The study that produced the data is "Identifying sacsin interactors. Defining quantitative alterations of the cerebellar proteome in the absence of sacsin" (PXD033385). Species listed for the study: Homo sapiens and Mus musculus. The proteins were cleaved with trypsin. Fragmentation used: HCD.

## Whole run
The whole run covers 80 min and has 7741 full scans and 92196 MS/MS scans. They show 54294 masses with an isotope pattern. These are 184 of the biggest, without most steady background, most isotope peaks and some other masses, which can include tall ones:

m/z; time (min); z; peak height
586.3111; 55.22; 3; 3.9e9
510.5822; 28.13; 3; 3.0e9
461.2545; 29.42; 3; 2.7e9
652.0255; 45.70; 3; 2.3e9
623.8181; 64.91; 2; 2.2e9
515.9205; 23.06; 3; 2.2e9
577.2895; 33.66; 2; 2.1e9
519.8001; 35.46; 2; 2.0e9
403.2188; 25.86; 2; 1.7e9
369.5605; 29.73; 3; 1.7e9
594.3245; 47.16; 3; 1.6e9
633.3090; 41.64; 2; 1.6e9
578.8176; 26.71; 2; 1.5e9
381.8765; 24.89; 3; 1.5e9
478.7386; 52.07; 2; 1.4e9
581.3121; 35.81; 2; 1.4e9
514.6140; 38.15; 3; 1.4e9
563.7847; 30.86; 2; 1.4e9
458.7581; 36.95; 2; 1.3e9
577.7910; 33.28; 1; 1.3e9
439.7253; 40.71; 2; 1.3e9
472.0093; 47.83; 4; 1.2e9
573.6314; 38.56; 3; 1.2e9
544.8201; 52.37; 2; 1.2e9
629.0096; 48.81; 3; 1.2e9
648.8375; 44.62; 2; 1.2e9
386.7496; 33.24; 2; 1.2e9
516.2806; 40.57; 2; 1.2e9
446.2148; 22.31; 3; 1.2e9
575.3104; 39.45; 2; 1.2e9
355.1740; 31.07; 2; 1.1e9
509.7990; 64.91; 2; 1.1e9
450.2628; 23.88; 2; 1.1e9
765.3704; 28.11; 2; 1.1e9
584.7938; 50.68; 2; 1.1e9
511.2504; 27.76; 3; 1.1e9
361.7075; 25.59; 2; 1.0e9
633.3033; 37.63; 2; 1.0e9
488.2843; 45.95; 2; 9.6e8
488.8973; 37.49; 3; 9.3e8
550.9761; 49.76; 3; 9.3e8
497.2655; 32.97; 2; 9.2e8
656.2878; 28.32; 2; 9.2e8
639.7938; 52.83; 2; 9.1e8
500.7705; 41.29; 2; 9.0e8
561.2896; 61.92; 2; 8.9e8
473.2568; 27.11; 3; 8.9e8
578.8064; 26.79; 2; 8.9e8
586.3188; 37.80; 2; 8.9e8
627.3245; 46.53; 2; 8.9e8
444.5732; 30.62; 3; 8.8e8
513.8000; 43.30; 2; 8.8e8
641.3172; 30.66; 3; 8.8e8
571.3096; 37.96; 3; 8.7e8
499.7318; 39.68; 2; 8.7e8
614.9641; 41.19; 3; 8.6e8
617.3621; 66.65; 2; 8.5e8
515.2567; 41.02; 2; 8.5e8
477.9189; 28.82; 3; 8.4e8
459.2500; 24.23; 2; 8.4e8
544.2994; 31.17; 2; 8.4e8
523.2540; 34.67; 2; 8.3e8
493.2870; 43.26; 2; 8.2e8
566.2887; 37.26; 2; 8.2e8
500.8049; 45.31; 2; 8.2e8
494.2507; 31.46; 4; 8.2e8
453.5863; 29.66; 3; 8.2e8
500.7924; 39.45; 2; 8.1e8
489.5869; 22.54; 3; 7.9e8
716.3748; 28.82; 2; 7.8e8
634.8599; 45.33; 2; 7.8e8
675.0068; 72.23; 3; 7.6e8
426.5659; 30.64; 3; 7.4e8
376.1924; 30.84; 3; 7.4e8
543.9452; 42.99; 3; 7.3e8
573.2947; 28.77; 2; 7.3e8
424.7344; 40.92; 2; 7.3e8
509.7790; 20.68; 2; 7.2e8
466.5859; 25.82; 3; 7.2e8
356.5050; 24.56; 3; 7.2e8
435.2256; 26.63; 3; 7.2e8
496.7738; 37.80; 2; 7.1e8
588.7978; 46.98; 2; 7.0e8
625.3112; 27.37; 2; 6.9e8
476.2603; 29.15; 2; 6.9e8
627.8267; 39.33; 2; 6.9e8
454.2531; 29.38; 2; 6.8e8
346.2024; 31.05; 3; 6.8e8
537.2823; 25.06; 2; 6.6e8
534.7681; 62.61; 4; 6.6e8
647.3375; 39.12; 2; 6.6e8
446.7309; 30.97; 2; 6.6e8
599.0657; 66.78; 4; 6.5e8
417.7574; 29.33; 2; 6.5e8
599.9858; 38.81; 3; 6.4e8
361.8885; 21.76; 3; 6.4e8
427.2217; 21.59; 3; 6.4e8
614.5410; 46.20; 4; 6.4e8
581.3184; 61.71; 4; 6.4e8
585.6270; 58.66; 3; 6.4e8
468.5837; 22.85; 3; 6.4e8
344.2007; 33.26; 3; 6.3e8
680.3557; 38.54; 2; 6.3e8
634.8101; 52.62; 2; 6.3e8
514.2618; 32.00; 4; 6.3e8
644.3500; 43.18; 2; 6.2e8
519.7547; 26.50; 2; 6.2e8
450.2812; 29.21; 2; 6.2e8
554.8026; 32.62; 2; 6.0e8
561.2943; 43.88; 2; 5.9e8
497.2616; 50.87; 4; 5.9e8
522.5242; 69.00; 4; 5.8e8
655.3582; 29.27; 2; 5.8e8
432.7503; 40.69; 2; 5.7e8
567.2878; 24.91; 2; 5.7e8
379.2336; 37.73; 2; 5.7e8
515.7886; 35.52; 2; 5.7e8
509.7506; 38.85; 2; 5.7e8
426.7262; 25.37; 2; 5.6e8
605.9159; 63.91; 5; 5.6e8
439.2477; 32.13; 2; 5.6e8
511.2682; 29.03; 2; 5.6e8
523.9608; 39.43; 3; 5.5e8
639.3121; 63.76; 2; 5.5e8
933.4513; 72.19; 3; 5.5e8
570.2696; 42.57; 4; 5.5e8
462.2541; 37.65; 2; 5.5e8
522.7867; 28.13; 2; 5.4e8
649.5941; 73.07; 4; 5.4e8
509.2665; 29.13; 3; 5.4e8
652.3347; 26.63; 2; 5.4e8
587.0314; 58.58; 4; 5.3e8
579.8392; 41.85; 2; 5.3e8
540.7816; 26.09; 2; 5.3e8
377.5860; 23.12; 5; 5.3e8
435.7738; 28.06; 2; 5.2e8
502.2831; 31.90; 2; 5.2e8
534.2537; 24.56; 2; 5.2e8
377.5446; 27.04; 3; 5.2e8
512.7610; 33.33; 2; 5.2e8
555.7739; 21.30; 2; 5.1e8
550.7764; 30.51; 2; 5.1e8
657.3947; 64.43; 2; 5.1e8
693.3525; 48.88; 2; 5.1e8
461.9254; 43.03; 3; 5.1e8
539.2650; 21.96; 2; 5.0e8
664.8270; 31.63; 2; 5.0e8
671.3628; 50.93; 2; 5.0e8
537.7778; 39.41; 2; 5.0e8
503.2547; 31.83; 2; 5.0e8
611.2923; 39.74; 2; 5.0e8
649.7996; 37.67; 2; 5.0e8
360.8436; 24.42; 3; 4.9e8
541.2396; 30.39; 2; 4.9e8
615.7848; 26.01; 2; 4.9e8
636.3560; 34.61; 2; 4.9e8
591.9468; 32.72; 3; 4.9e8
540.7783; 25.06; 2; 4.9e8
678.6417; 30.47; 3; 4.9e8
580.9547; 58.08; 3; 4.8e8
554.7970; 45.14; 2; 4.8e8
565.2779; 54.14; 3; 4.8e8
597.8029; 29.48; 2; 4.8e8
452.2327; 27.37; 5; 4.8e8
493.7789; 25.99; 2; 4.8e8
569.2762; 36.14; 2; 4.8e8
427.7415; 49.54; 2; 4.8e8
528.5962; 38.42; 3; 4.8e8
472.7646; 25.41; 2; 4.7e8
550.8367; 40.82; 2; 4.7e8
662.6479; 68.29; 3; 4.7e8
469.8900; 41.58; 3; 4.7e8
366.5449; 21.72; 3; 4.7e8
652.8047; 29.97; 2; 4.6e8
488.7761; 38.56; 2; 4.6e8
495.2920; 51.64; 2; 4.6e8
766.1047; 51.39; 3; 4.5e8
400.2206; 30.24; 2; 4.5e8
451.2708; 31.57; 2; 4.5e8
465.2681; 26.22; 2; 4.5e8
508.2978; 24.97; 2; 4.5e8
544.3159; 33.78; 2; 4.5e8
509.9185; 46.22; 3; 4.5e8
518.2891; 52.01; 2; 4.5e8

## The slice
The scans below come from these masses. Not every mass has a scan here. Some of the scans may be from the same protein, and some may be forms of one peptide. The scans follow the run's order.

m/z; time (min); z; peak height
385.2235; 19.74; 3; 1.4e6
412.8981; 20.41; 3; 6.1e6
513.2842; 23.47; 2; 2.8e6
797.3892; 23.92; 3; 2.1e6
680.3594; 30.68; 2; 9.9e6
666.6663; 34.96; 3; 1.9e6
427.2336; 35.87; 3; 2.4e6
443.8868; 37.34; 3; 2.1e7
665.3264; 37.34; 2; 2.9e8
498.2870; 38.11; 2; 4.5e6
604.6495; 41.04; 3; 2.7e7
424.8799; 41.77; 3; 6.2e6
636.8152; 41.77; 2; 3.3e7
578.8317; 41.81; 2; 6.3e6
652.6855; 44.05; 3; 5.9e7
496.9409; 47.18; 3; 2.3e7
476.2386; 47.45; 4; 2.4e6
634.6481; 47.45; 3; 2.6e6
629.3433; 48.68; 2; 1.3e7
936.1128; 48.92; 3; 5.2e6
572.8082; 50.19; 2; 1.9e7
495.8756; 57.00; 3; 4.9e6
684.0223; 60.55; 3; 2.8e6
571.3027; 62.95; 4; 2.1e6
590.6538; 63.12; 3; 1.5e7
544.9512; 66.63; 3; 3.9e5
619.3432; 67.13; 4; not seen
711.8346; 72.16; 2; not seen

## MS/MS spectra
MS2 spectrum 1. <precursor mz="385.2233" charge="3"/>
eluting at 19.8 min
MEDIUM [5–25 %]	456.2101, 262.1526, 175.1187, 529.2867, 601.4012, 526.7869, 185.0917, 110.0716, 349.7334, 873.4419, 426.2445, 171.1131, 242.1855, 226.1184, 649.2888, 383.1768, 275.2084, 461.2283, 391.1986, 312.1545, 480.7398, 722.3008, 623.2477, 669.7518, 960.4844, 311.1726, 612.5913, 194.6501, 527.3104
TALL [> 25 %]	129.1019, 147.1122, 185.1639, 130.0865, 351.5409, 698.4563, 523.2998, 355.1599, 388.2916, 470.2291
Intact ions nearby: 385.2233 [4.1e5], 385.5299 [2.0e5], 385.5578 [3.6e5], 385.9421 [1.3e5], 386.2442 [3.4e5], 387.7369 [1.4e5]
First choice: TPQEPGGVLKK (99%)
Fragment matches: 147.1122 (y1); 275.2084 (y2); 388.2916 (y3); 194.6501 (y3++); 601.4012 (y6); 698.4563 (y7); 349.7334 (y7++); 351.5409 (y10+++); 456.2101 (b4); 129.1019 (y1-H2O); 130.0865 (y1-NH3); 649.2888 (b7-H2O); 171.1131 (a2); 311.1726 (int(PGGV)); 355.1599 (int(PQE))

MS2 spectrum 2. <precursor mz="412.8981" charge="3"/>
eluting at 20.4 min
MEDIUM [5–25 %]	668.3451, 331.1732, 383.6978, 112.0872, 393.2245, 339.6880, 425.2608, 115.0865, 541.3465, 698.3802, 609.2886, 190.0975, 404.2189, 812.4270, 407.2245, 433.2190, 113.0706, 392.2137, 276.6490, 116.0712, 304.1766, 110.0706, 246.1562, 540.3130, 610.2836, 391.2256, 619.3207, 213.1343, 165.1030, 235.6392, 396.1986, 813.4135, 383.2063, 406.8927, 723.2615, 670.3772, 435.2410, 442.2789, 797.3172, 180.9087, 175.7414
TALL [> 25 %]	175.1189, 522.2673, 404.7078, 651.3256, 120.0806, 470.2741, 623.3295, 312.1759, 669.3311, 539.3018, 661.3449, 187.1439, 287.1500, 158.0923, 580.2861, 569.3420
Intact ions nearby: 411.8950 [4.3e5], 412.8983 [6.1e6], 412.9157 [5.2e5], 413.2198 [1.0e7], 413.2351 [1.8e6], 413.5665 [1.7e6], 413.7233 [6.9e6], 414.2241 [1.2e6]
First choice: LRAEVENLHR (99%)
Fragment matches: 175.1189 (y1); 312.1759 (y2); 425.2608 (y3); 213.1343 (y3++); 539.3018 (y4); 668.3451 (y5); 470.2741 (b4); 235.6392 (b4++); 569.3420 (b5); 698.3802 (b6); 812.4270 (b7); 158.0923 (y1-NH3); 651.3256 (y5-NH3); 442.2789 (a4); 541.3465 (a5); 406.8927 (parent-H2O+++); 407.2245 (parent-NH3+++); 110.0706 (imm(H)); 112.0872 (imm(R-NH3))

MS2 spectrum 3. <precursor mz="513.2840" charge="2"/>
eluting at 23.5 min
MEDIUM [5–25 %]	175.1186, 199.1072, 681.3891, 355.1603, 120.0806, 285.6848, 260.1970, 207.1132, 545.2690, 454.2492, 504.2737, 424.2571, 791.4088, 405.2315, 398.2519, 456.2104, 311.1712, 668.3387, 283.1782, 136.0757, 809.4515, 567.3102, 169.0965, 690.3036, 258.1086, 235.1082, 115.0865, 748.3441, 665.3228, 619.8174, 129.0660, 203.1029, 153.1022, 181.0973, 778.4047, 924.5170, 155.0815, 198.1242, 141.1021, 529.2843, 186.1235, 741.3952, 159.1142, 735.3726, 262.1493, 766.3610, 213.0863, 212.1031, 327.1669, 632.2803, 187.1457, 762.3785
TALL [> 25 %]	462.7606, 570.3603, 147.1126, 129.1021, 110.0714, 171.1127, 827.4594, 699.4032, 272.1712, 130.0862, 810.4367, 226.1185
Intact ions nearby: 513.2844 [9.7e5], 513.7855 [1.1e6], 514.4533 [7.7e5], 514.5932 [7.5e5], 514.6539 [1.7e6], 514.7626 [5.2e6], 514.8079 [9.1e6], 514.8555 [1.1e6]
Compared with scan 1, this peptide measures about 128.09 Da lighter. Shared peaks include that scan's b4 and y1. Shifted by that mass, divided by the ion's charge: that scan's y3 to 260.1970 (y2 here), y7 to 570.3603 (y6 here), y7++ to 285.6848 (y6++ here).
First choice: TPQEPGGVLK (99%)
Fragment matches: 147.1126 (y1); 260.1970 (y2); 570.3603 (y6); 285.6848 (y6++); 699.4032 (y7); 827.4594 (y8); 924.5170 (y9); 462.7606 (y9++); 199.1072 (b2); 327.1669 (b3); 456.2104 (b4); 129.1021 (y1-H2O); 130.0862 (y1-NH3); 681.3891 (y7-H2O); 809.4515 (y8-H2O); 810.4367 (y8-NH3); 405.2315 (y8-H2O++); 454.2492 (y9-NH3++); 181.0973 (b2-H2O); 171.1127 (a2); 504.2737 (parent-H2O++); 155.0815 (int(PG)); 198.1242 (int(PQ-CO)); 212.1031 (int(PGG)); 226.1185 (int(PQ)); 258.1086 (int(QE)); 311.1712 (int(PGGV)); 355.1603 (int(PQE)); 424.2571 (int(PGGVL))

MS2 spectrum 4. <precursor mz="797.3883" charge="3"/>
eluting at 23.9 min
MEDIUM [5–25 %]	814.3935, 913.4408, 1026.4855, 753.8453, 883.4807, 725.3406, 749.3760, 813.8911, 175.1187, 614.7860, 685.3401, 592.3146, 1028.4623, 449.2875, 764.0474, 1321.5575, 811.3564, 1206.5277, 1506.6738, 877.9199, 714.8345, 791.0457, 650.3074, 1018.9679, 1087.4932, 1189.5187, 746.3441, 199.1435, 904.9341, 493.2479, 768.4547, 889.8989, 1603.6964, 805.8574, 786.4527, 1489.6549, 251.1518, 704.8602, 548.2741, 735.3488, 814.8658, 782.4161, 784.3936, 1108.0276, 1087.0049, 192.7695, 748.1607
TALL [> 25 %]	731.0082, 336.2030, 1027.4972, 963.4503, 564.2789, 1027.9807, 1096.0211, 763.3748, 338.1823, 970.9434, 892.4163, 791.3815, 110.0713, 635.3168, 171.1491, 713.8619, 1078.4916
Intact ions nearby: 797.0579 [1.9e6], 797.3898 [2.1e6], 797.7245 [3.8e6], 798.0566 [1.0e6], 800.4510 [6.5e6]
First choice: VVHLYRN[Deamidated]GKDQDAEQAPEYR with an M+1 precursor (90%)
Fragment matches: 175.1187 (y1); 338.1823 (y2); 564.2789 (y4); 635.3168 (y5); 763.3748 (y6); 892.4163 (y7); 963.4503 (y8); 1078.4916 (y9); 1206.5277 (y10); 1321.5575 (y11); 725.3406 (y12++); 1506.6738 (y13); 753.8453 (y13++); 811.3564 (y14++); 970.9434 (y16++); 1027.4972 (y17++); 1096.0211 (y18++); 731.0082 (y18+++); 199.1435 (b2); 336.2030 (b3); 449.2875 (b4); 768.4547 (b6); 883.4807 (b7); 592.3146 (b10++); 713.8619 (b12++); 749.3760 (b13++); 813.8911 (b14++); 877.9199 (b15++); 913.4408 (b16++); 1026.4855 (b18++); 1108.0276 (b19++); 746.3441 (y6-NH3); 1189.5187 (y10-NH3); 1489.6549 (y13-NH3); 1603.6964 (y14-H2O); 1018.9679 (y17-NH3++); 1087.0049 (y18-H2O++); 1087.4932 (y18-NH3++); 704.8602 (b12-H2O++); 904.9341 (b16-NH3++); 171.1491 (a2); 791.0457 (parent-H2O+++); 791.3815 (parent-NH3+++); 251.1518 (int(HL)); 110.0713 (imm(H)); 814.3935 (b14++ isotope)

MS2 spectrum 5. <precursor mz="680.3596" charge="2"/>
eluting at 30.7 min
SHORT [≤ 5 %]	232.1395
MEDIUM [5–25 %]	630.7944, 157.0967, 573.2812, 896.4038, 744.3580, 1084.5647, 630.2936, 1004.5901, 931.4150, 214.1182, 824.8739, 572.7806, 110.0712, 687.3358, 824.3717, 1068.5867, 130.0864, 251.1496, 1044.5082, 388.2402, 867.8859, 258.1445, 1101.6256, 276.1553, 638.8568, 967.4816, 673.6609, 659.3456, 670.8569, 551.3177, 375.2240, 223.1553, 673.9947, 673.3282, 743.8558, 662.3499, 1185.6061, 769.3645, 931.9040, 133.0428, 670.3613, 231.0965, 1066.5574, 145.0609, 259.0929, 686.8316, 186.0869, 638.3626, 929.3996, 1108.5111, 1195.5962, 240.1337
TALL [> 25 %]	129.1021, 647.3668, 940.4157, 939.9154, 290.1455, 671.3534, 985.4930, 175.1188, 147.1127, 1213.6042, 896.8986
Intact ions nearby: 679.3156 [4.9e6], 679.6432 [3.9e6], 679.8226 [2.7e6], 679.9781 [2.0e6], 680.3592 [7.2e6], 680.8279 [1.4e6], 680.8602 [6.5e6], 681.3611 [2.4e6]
First choice: EETQLRLDVEK (90%)
Fragment matches: 147.1127 (y1); 276.1553 (y2); 375.2240 (y3); 1101.6256 (y9); 551.3177 (y9++); 259.0929 (b2); 985.4930 (b8); 1084.5647 (b9); 1213.6042 (b10); 129.1021 (y1-H2O); 130.0864 (y1-NH3); 258.1445 (y2-H2O); 967.4816 (b8-H2O); 1066.5574 (b9-H2O); 1195.5962 (b10-H2O); 231.0965 (a2); 1185.6061 (a10); 671.3534 (parent-H2O++)

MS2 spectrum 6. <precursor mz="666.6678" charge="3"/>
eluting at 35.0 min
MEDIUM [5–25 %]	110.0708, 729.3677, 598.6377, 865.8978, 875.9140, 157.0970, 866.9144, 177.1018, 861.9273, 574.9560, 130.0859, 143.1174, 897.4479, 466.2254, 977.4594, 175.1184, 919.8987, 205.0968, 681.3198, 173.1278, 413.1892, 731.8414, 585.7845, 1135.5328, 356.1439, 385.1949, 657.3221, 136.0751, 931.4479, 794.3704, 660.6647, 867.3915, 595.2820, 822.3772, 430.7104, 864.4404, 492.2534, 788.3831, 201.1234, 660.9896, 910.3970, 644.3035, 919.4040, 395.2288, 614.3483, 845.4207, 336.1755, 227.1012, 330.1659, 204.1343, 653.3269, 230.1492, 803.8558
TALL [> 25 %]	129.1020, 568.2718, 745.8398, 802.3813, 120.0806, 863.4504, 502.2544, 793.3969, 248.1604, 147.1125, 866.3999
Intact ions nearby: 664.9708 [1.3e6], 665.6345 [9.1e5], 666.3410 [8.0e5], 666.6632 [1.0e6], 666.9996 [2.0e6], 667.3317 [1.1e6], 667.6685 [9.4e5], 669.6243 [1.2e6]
First choice: GFAHQHSRVDPEELFTK (99%)
Fragment matches: 147.1125 (y1); 248.1604 (y2); 395.2288 (y3); 863.4504 (y7); 729.3677 (y12++); 793.3969 (y13++); 861.9273 (y14++); 574.9560 (y14+++); 897.4479 (y15++); 598.6377 (y15+++); 205.0968 (b2); 413.1892 (b4); 1135.5328 (b10); 568.2718 (b10++); 681.3198 (b12++); 745.8398 (b13++); 802.3813 (b14++); 875.9140 (b15++); 129.1020 (y1-H2O); 130.0859 (y1-NH3); 230.1492 (y2-H2O); 866.9144 (b15-H2O++); 867.3915 (b15-NH3++); 177.1018 (a2); 385.1949 (a4); 660.6647 (parent-H2O+++); 660.9896 (parent-NH3+++); 227.1012 (int(PE)); 356.1439 (int(PEE)); 110.0708 (imm(H)); 120.0806 (imm(F))

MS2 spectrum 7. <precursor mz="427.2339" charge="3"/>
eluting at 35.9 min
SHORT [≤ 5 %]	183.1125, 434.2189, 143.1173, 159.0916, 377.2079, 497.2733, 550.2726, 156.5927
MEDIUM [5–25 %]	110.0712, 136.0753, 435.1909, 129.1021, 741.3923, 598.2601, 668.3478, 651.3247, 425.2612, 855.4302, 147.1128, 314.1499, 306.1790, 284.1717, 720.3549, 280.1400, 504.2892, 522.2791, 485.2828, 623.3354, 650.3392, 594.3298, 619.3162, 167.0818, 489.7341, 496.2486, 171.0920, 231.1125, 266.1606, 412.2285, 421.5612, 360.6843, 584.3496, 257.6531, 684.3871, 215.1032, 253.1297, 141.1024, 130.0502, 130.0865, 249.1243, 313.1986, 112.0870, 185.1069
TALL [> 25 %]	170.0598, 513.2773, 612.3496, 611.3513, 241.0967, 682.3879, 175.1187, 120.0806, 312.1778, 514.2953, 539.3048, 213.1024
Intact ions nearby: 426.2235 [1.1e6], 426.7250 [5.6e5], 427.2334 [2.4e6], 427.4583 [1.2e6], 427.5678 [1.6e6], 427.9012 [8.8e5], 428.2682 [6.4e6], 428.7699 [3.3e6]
Compared with scan 2, this peptide measures about 43.01 Da heavier. Shared peaks include scan 2's y1, y2, y3, y4 and y5. Shifted by that mass: that scan's b4 to 513.2773, b5 to 612.3496, b6 to 741.3923, b7 to 855.4302.
First choice: [Carbamyl]-LRAEVENLHR (80%); alternatively none of these (20%)
Fragment matches: 175.1187 (y1); 312.1778 (y2); 156.5927 (y2++); 425.2612 (y3); 539.3048 (y4); 668.3478 (y5); 313.1986 (b2); 513.2773 (b4); 612.3496 (b5); 741.3923 (b6); 855.4302 (b7); 522.2791 (y4-NH3); 650.3392 (y5-H2O); 651.3247 (y5-NH3); 496.2486 (b4-NH3); 594.3298 (b5-H2O); 129.1021 (a1); 485.2828 (a4); 584.3496 (a5); 421.5612 (parent-NH3+++); 110.0712 (imm(H)); 112.0870 (imm(R-NH3))

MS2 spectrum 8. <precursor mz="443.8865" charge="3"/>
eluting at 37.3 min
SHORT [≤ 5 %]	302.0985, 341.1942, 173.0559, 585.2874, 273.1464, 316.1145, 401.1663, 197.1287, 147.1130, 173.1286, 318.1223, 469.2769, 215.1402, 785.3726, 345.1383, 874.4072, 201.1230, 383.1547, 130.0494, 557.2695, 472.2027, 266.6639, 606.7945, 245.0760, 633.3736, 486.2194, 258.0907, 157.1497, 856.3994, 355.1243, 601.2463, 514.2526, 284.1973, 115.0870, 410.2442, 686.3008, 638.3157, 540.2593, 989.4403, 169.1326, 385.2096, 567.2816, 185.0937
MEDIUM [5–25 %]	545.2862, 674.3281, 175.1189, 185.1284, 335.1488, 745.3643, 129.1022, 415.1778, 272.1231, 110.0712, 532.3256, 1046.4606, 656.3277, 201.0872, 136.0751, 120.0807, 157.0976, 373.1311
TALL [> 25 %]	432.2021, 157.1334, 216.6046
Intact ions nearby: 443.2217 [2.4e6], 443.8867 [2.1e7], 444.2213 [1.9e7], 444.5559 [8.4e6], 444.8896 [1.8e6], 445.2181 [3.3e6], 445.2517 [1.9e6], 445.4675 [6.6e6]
First choice: ALVGDEAELPC[Carbamidomethyl]R (99%)
Fragment matches: 175.1189 (y1); 335.1488 (y2); 432.2021 (y3); 216.6046 (y3++); 545.2862 (y4); 273.1464 (y4++); 674.3281 (y5); 745.3643 (y6); 874.4072 (y7); 989.4403 (y8); 1046.4606 (y9); 185.1284 (b2); 284.1973 (b3); 585.2874 (b6); 656.3277 (b7); 785.3726 (b8); 318.1223 (y2-NH3); 415.1778 (y3-NH3); 856.3994 (y7-H2O); 486.2194 (y8-H2O++); 567.2816 (b6-H2O); 638.3157 (b7-H2O); 157.1334 (a2); 129.1022 (int(VG-CO)); 157.0976 (int(VG)); 173.0559 (int(GD)); 201.0872 (int(EA)); 245.0760 (int(DE)); 258.0907 (int(PC[Carbamidomethyl])); 272.1231 (int(VGD)); 302.0985 (int(GDE)); 316.1145 (int(DEA)); 385.2096 (int(LVGD)); 401.1663 (int(VGDE))

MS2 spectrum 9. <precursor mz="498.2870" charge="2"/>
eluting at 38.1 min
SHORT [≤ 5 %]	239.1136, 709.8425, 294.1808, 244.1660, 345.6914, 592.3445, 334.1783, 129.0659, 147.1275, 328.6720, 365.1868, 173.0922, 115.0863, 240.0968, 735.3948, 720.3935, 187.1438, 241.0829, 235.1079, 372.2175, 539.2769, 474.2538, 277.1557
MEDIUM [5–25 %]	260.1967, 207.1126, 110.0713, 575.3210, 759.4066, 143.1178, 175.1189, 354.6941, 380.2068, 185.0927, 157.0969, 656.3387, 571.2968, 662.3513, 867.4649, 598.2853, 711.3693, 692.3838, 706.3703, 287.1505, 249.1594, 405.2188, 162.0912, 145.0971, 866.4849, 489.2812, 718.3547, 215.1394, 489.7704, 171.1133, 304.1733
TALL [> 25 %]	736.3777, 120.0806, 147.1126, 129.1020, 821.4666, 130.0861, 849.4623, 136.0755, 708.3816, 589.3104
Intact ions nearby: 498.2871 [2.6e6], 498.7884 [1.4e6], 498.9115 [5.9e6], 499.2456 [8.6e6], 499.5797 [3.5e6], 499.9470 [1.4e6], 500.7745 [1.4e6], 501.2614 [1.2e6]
First choice: FRTPSFLK (95%)
Fragment matches: 147.1126 (y1); 260.1967 (y2); 304.1733 (b2); 589.3104 (b5); 736.3777 (b6); 849.4623 (b7); 129.1020 (y1-H2O); 130.0861 (y1-NH3); 287.1505 (b2-NH3); 571.2968 (b5-H2O); 708.3816 (a6); 821.4666 (a7); 489.2812 (parent-H2O++); 489.7704 (parent-NH3++); 157.0969 (int(PS-CO)); 185.0927 (int(PS)); 120.0806 (imm(F))
Looks chimeric with: FSPSPLSMK, charge 2, m/z 497.26; its peaks: 235.1079 (b2); 365.1868 (y3); 575.3210 (y5); 662.3513 (y6); 759.4066 (y7)

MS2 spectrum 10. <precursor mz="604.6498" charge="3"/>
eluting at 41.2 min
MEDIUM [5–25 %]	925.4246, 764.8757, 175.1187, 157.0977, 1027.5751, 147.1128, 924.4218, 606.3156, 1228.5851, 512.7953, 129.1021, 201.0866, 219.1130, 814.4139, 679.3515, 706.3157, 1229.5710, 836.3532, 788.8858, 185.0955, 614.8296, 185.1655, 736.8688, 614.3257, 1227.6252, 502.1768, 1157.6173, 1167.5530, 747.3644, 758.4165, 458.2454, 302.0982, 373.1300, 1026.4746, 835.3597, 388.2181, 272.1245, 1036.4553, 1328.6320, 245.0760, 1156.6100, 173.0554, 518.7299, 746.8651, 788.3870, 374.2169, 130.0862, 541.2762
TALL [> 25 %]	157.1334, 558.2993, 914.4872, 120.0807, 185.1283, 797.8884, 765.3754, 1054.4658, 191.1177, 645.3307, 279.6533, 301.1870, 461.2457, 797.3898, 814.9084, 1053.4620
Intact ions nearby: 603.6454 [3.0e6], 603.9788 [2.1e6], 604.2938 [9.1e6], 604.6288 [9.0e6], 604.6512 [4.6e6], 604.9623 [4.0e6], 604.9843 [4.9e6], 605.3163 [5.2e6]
Relative to scan 8, the neutral mass is about 482.29 Da heavier. Shared peaks include scan 8's b2. Shifted by that mass: scan 8's y3 to 914.4872 (y8 here), y4 to 1027.5751 (y9 here), y5 to 1156.6100 (y10 here).
First choice: ALVGDEAELPC[Carbamidomethyl]RISPGK (99%)
Fragment matches: 147.1128 (y1); 301.1870 (y3); 388.2181 (y4); 914.4872 (y8); 1027.5751 (y9); 1156.6100 (y10); 614.3257 (y11++); 764.8757 (y14++); 814.4139 (y15++); 185.1283 (b2); 129.1021 (y1-H2O); 130.0862 (y1-NH3); 157.1334 (a2); 272.1245 (int(VGD)); 302.0982 (int(GDE)); 614.8296 (y11++ isotope); 1157.6173 (y10 isotope)
Looks chimeric with: AFTGREFDELSPSAQR, charge 3, m/z 604.29; its peaks: 175.1187 (y1); 219.1130 (b2); 374.2169 (y3); 461.2457 (y4); 558.2993 (y5); 645.3307 (y6); 758.4165 (y7); 924.4218 (b8); 1053.4620 (b9)

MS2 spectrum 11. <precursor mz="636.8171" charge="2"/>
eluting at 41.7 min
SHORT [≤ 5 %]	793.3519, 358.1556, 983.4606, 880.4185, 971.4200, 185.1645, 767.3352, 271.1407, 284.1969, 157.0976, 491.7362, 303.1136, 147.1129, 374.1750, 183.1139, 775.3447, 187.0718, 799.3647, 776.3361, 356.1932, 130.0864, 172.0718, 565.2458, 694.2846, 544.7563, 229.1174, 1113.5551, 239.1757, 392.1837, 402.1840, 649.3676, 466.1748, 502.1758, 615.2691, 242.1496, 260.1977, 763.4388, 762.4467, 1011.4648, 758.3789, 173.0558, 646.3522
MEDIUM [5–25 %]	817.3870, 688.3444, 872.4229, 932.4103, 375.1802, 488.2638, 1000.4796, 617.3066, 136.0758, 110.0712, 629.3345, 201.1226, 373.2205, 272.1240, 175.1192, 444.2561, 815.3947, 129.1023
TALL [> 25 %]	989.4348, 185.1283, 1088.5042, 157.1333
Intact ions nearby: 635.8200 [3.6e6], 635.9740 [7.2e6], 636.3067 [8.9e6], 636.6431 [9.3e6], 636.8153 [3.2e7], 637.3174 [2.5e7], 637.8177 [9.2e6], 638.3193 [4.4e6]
Relative to scan 8, the neutral mass is about 57.02 Da lighter. Shared peaks include that scan's b2, b3 and y1. Moved by the same mass: that scan's y3 to 375.1802, y4 to 488.2638, y5 to 617.3066, y6 to 688.3444, y7 to 817.3870.
First choice: ALVGDEAELPCR (99%)
Fragment matches: 175.1192 (y1); 375.1802 (y3); 488.2638 (y4); 617.3066 (y5); 688.3444 (y6); 817.3870 (y7); 932.4103 (y8); 989.4348 (y9); 1088.5042 (y10); 544.7563 (y10++); 185.1283 (b2); 284.1969 (b3); 358.1556 (y3-NH3); 971.4200 (y9-H2O); 157.1333 (a2); 129.1023 (int(VG-CO)); 157.0976 (int(VG)); 173.0558 (int(GD)); 272.1240 (int(VGD))

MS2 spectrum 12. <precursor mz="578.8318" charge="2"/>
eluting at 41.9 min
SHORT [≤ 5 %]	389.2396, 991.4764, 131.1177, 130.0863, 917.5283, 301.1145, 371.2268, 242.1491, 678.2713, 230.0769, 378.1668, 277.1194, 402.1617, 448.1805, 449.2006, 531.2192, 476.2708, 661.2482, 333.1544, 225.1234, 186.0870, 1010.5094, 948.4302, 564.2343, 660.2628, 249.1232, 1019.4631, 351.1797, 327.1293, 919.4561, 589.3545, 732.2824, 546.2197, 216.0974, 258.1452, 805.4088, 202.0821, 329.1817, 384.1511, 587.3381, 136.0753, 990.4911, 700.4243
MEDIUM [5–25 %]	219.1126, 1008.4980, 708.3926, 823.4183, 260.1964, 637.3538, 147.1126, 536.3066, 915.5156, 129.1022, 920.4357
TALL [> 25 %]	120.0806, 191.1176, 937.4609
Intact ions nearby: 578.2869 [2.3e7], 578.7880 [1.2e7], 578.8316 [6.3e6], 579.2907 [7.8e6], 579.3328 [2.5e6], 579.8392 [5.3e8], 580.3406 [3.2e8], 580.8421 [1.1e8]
First choice: IQLQPTSIEK (60%); alternatively none of these (40%)
Fragment matches: 147.1126 (y1); 389.2396 (y3); 476.2708 (y4); 915.5156 (y8); 242.1491 (b2); 129.1022 (y1-H2O); 130.0863 (y1-NH3); 258.1452 (y2-H2O); 371.2268 (y3-H2O); 225.1234 (b2-NH3)

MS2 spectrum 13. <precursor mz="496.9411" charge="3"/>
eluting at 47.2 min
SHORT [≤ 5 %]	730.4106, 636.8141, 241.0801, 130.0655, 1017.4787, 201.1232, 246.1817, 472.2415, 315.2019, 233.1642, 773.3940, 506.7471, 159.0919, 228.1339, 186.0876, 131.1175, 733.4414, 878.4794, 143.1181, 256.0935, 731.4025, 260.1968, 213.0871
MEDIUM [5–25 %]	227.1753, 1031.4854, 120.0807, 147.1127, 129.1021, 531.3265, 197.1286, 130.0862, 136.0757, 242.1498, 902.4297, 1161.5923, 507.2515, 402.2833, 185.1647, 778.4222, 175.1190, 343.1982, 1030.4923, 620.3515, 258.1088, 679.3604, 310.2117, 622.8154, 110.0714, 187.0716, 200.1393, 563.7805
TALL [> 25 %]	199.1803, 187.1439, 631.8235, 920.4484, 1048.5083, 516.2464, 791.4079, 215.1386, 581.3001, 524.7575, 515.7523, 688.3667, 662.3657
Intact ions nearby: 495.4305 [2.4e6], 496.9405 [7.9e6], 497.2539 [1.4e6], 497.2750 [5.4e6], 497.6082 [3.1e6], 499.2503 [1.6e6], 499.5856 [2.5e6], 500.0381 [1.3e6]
First choice: IITLQEEMERVK (99%)
Fragment matches: 147.1127 (y1); 246.1817 (y2); 402.2833 (y3); 531.3265 (y4); 662.3657 (y5); 791.4079 (y6); 920.4484 (y7); 1048.5083 (y8); 524.7575 (y8++); 1161.5923 (y9); 581.3001 (y9++); 631.8235 (y10++); 688.3667 (y11++); 227.1753 (b2); 129.1021 (y1-H2O); 130.0862 (y1-NH3); 773.3940 (y6-H2O); 1030.4923 (y8-H2O); 1031.4854 (y8-NH3); 515.7523 (y8-H2O++); 516.2464 (y8-NH3++); 622.8154 (y10-H2O++); 679.3604 (y11-H2O++); 310.2117 (b3-H2O); 199.1803 (a2); 187.1439 (int(IT-CO)); 197.1286 (int(IT-H2O)); 215.1386 (int(IT)); 242.1498 (int(LQ)); 258.1088 (int(QE)); 343.1982 (int(TLQ)); 472.2415 (int(TLQE))

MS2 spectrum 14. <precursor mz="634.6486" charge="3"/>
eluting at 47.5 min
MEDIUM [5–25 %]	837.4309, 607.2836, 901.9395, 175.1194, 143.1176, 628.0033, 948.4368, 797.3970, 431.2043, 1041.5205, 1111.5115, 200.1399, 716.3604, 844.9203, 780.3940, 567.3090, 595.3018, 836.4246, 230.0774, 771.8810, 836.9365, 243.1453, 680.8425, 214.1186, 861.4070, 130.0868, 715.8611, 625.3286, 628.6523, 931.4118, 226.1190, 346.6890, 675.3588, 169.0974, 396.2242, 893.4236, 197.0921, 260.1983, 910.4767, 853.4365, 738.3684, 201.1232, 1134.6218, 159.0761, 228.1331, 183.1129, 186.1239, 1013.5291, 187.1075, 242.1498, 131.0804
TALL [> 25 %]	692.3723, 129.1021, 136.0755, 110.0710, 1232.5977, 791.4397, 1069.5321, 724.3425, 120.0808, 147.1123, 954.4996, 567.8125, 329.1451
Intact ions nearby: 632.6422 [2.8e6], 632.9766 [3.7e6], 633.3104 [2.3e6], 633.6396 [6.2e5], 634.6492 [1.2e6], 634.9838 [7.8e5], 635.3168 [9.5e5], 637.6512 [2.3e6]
First choice: DLHRQFPFHEMFAAR (90%)
Fragment matches: 175.1194 (y1); 595.3018 (y5); 724.3425 (y6); 861.4070 (y7); 431.2043 (y7++); 797.3970 (b6); 1041.5205 (b8); 201.1232 (a2); 1013.5291 (a8); 628.6523 (parent-H2O+++); 110.0710 (imm(H)); 120.0808 (imm(F))

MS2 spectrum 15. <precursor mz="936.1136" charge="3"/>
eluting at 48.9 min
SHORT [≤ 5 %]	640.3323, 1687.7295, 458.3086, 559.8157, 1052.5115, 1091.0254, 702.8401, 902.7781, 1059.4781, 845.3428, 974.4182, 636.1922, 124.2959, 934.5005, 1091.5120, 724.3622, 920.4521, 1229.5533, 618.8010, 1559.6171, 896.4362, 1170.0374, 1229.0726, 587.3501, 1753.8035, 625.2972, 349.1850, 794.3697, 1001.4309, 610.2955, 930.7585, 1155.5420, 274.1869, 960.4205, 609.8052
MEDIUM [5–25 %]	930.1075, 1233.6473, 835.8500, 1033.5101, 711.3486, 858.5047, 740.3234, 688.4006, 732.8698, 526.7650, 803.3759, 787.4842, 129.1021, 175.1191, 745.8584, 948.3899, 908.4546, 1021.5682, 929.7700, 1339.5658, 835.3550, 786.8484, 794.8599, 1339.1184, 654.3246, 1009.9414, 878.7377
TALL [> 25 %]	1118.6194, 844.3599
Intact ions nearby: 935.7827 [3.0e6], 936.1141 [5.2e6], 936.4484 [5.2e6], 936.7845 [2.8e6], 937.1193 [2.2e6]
First choice: unknown

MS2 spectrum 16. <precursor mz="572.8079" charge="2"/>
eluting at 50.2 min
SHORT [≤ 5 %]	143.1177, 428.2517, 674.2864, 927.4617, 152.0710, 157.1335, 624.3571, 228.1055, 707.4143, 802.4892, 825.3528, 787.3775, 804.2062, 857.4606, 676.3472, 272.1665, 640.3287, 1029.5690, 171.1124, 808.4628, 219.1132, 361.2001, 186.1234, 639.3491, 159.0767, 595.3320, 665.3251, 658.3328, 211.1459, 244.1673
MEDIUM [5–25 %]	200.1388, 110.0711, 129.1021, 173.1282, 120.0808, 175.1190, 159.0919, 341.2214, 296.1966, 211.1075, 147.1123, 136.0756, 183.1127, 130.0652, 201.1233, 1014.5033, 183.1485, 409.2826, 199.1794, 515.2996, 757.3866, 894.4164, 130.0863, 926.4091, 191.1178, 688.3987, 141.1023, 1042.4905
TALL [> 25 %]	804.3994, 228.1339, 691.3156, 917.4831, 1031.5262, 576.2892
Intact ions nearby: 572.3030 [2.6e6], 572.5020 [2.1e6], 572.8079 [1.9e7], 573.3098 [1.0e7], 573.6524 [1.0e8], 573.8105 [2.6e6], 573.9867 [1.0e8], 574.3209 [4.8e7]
First choice: INIIDNTWR (99%)
Fragment matches: 175.1190 (y1); 361.2001 (y2); 576.2892 (y4); 691.3156 (y5); 804.3994 (y6); 917.4831 (y7); 1031.5262 (y8); 228.1339 (b2); 341.2214 (b3); 674.2864 (y5-NH3); 787.3775 (y6-NH3); 1014.5033 (y8-NH3); 211.1075 (b2-NH3); 200.1388 (a2); 159.0919 (imm(W))

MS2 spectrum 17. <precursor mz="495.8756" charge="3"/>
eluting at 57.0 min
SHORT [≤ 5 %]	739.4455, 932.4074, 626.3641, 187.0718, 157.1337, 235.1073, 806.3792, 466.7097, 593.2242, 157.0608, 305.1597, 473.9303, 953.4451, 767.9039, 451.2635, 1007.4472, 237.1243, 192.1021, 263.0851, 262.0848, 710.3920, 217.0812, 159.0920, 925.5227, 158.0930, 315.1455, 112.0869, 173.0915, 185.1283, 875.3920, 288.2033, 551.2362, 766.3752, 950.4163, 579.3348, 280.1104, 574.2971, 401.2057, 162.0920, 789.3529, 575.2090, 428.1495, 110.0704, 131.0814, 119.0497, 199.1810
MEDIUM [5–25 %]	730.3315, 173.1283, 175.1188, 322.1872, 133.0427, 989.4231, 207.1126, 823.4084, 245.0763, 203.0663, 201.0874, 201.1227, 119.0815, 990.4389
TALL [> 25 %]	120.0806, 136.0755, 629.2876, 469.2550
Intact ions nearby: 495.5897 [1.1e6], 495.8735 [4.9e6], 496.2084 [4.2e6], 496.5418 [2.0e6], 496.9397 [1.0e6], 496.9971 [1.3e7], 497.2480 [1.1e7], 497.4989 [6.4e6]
First choice: FSDEGGYTC[Carbamidomethyl]FFR (99%)
Fragment matches: 175.1188 (y1); 322.1872 (y2); 469.2550 (y3); 629.2876 (y4); 315.1455 (y4++); 730.3315 (y5); 950.4163 (y7); 1007.4472 (y8); 235.1073 (b2); 593.2242 (b6); 158.0930 (y1-NH3); 305.1597 (y2-NH3); 875.3920 (y6-H2O); 932.4074 (y7-H2O); 466.7097 (y7-H2O++); 989.4231 (y8-H2O); 575.2090 (b6-H2O); 207.1126 (a2); 187.0718 (int(EG)); 203.0663 (int(SD)); 217.0812 (int(DE-CO)); 245.0763 (int(DE)); 262.0848 (int(TC[Carbamidomethyl])); 112.0869 (imm(R-NH3)); 120.0806 (imm(F)); 133.0427 (imm(C(cam))); 136.0755 (imm(Y))

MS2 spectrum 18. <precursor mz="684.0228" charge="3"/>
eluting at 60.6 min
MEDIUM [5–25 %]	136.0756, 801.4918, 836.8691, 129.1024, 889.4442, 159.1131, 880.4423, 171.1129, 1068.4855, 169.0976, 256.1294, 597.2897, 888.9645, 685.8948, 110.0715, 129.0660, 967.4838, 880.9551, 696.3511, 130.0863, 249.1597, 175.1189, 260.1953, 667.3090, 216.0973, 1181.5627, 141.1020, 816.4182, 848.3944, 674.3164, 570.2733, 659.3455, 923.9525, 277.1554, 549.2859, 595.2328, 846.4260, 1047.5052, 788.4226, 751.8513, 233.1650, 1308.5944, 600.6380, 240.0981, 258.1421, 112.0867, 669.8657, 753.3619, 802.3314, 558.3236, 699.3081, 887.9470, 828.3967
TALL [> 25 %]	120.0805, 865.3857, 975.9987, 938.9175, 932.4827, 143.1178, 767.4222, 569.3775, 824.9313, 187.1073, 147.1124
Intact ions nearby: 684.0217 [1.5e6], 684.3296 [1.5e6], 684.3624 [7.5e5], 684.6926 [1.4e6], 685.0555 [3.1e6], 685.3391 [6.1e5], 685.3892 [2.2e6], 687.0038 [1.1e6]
First choice: VSSQDYGRDLQSVQNLLK (99%)
Fragment matches: 147.1124 (y1); 260.1953 (y2); 801.4918 (y7); 685.8948 (y12++); 767.4222 (y13++); 824.9313 (y14++); 888.9645 (y15++); 932.4827 (y16++); 975.9987 (y17++); 187.1073 (b2); 129.1024 (y1-H2O); 130.0863 (y1-NH3); 816.4182 (y14-NH3++); 880.4423 (y15-NH3++); 967.4838 (y17-NH3++); 169.0976 (b2-H2O); 256.1294 (b3-H2O); 159.1131 (a2); 112.0867 (imm(R-NH3)); 136.0756 (imm(Y))

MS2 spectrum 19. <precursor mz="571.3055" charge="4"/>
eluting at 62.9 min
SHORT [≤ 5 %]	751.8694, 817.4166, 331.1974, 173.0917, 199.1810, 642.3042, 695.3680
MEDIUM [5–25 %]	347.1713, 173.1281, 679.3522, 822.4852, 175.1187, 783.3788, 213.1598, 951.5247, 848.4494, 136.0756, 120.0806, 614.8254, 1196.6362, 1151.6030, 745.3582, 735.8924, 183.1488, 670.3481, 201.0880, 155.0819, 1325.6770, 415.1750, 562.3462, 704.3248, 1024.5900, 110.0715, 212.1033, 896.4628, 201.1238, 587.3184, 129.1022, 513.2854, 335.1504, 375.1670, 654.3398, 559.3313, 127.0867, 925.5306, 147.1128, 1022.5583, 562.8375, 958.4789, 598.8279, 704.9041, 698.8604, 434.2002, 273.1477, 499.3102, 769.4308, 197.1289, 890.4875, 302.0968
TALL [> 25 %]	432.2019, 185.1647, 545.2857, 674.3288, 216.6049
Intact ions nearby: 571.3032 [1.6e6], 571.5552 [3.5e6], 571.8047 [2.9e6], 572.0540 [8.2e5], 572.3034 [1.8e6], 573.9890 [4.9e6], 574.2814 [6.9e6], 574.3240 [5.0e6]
Relative to scan 8, this peptide measures about 952.56 Da heavier. Recurring here: scan 8's y1, y2, y3, y3++, y4, y4++, y5 and y6.
First choice: VIGPGYPIRALVGDEAELPC[Carbamidomethyl]R (99%)
Fragment matches: 175.1187 (y1); 335.1504 (y2); 432.2019 (y3); 216.6049 (y3++); 545.2857 (y4); 273.1477 (y4++); 674.3288 (y5); 745.3582 (y6); 848.4494 (y15++); 958.4789 (y17++); 213.1598 (b2); 587.3184 (b6); 1024.5900 (b10); 704.9041 (b14++); 769.4308 (b15++); 415.1750 (y3-NH3); 185.1647 (a2); 127.0867 (int(GP-CO)); 155.0819 (int(GP)); 173.0917 (int(EA-CO)); 201.0880 (int(EA)); 212.1033 (int(GPG)); 302.0968 (int(GDE)); 375.1670 (int(GPGY)); 136.0756 (imm(Y))

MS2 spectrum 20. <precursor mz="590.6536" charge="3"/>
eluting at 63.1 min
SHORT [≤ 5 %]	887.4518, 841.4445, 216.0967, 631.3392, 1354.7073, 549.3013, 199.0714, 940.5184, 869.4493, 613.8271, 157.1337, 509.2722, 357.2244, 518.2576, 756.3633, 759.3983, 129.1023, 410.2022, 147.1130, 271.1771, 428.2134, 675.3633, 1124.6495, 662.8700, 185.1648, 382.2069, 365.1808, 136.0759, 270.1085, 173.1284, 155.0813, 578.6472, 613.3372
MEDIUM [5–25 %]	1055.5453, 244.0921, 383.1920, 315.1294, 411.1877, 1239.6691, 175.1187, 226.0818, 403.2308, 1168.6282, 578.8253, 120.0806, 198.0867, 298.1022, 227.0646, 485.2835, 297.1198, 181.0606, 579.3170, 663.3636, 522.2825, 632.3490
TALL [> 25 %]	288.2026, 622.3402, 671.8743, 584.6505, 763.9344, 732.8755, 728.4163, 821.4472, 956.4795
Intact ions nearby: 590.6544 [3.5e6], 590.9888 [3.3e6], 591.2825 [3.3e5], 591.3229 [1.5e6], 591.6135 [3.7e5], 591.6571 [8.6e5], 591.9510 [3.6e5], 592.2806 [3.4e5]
First choice: QDALVSLRQQLDDLR (99%)
Fragment matches: 175.1187 (y1); 288.2026 (y2); 403.2308 (y3); 518.2576 (y4); 631.3392 (y5); 759.3983 (y6); 887.4518 (y7); 522.2825 (y8++); 578.8253 (y9++); 622.3402 (y10++); 671.8743 (y11++); 728.4163 (y12++); 763.9344 (y13++); 821.4472 (y14++); 244.0921 (b2); 315.1294 (b3); 428.2134 (b4); 271.1771 (y2-NH3); 869.4493 (y7-H2O); 613.8271 (y10-NH3++); 662.8700 (y11-H2O++); 663.3636 (y11-NH3++); 226.0818 (b2-H2O); 227.0646 (b2-NH3); 297.1198 (b3-H2O); 298.1022 (b3-NH3); 410.2022 (b4-H2O); 411.1877 (b4-NH3); 509.2722 (b5-H2O); 675.3633 (b12-H2O++); 732.8755 (b13-H2O++); 216.0967 (a2); 584.6505 (parent-H2O+++); 357.2244 (int(SLR)); 485.2835 (int(SLRQ))

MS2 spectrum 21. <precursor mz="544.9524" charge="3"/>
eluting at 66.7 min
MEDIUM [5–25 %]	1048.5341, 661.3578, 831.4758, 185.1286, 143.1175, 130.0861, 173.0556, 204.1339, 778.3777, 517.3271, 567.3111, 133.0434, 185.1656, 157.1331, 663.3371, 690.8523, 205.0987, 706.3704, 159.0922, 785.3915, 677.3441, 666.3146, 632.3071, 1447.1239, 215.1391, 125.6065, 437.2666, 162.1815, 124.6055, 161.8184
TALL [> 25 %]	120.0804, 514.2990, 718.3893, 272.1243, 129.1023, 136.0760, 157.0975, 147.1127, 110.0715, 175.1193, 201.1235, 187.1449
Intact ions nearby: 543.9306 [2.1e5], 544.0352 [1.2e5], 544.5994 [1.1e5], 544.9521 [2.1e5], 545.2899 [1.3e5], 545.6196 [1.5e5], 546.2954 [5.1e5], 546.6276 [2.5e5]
First choice: DGVVTIGC[Carbamidomethyl]IGFPNVGK (99%)
Fragment matches: 147.1127 (y1); 204.1339 (y2); 514.2990 (y5); 718.3893 (y7); 831.4758 (y8); 1048.5341 (y10); 173.0556 (b2); 272.1243 (b3); 129.1023 (y1-H2O); 130.0861 (y1-NH3); 567.3111 (b6-H2O); 157.0975 (int(GV)); 187.1449 (int(TI-CO)); 201.1235 (int(VT)); 205.0987 (int(GF)); 215.1391 (int(TI)); 120.0804 (imm(F)); 133.0434 (imm(C(cam)))

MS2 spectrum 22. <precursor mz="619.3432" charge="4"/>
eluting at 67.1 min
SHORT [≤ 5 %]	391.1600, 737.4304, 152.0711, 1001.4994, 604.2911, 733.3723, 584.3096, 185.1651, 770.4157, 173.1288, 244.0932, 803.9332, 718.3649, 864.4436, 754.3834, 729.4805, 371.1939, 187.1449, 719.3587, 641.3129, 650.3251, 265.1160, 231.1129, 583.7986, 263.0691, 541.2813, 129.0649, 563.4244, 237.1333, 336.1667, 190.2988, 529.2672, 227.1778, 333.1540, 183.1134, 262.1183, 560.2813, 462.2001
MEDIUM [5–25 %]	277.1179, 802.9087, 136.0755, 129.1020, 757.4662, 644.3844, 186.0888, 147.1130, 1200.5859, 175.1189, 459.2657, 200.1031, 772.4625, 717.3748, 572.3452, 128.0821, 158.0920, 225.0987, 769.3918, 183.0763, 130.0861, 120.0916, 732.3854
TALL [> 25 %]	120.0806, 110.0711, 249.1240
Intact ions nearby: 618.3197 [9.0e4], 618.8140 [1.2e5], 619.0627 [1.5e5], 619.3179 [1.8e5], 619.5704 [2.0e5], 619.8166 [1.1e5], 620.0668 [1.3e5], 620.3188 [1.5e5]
First choice: RILFNLLPAHVAQHFLMSNPR (99%)
Fragment matches: 175.1189 (y1); 604.2911 (y5); 717.3748 (y6); 864.4436 (y7); 1001.4994 (y8); 1200.5859 (y10); 650.3251 (y11++); 754.3834 (y13++); 802.9087 (y14++); 644.3844 (b5); 757.4662 (b6); 737.4304 (b13++); 158.0920 (y1-NH3); 729.4805 (a6); 200.1031 (int(AQ)); 237.1333 (int(HV)); 262.1183 (int(FN)); 110.0711 (imm(H)); 120.0806 (imm(F))

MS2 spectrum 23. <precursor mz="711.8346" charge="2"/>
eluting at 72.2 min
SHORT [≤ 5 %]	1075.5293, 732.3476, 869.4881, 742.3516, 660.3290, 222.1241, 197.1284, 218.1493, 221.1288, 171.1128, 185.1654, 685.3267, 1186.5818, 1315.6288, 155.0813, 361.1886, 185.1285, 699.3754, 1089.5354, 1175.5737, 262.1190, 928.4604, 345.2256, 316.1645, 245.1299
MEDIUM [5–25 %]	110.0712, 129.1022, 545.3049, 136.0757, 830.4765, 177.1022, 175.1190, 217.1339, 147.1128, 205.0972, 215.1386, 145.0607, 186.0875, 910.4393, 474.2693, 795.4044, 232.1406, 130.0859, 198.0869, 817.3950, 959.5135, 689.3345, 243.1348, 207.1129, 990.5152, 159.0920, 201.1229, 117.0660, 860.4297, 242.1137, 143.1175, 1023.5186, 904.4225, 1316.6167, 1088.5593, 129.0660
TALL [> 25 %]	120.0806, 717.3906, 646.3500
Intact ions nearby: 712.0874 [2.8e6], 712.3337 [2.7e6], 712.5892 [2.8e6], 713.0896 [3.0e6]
First choice: no confident match

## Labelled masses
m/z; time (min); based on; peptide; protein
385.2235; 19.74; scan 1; TPQEPGGVLKK; Gnl1
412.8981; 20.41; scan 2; LRAEVENLHR; Mog
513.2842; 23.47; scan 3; TPQEPGGVLK; Gnl1
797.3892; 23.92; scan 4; VVHLYRN[Deamidated]GKDQDAEQAPEYR with an M+1 precursor; Mog
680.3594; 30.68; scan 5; EETQLRLDVEK; Rufy3
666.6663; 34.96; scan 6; GFAHQHSRVDPEELFTK; Stk25
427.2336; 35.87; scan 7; [Carbamyl]-LRAEVENLHR (uncertain); Mog, if the peptide is right
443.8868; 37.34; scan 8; ALVGDEAELPC[Carbamidomethyl]R; Mog
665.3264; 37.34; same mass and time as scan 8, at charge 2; ALVGDEAELPC[Carbamidomethyl]R; Mog
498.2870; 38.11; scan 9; FRTPSFLK; Add3 (or a close relative)
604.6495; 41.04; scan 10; ALVGDEAELPC[Carbamidomethyl]RISPGK; Mog
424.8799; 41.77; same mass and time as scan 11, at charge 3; ALVGDEAELPCR; Mog
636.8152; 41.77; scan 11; ALVGDEAELPCR; Mog
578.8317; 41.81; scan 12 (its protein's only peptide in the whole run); IQLQPTSIEK (uncertain); GMPPB, if the peptide is right (rests on one peptide)
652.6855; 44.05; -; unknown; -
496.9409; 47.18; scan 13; IITLQEEMERVK; Rufy3
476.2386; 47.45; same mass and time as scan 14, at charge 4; DLHRQFPFHEMFAAR; Tbc1d10b
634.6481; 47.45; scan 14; DLHRQFPFHEMFAAR; Tbc1d10b
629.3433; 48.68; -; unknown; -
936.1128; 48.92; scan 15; unknown; -
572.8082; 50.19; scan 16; INIIDNTWR; Mtx3
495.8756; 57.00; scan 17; FSDEGGYTC[Carbamidomethyl]FFR; Mog
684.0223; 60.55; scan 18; VSSQDYGRDLQSVQNLLK; Spta1
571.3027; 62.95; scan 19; VIGPGYPIRALVGDEAELPC[Carbamidomethyl]R; Mog
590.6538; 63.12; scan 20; QDALVSLRQQLDDLR; Rufy3
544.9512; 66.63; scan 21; DGVVTIGC[Carbamidomethyl]IGFPNVGK; Gnl1
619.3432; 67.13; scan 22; RILFNLLPAHVAQHFLMSNPR; Adcy1
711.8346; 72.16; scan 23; unknown; -

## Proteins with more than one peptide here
- Scans 1, 3 and 21: 3 peptides of Guanine nucleotide-binding protein-like 1 (Gnl1, P36916). These scans cover residues 263-273 and 358-373 of its 607 residues.
- Scans 2, 4, 8, 10, 11, 17 and 19: 6 peptides of Myelin-oligodendrocyte glycoprotein (Mog, Q61885). These scans cover residues 33-58, 75-94, 118-129 and 185-194 of its 246 residues. Scan 7 may belong here too.
- Scans 5, 13 and 20: 3 peptides of Protein RUFY3 (Rufy3, Q9D394). These scans cover residues 306-317, 351-361 and 388-402 of its 469 residues.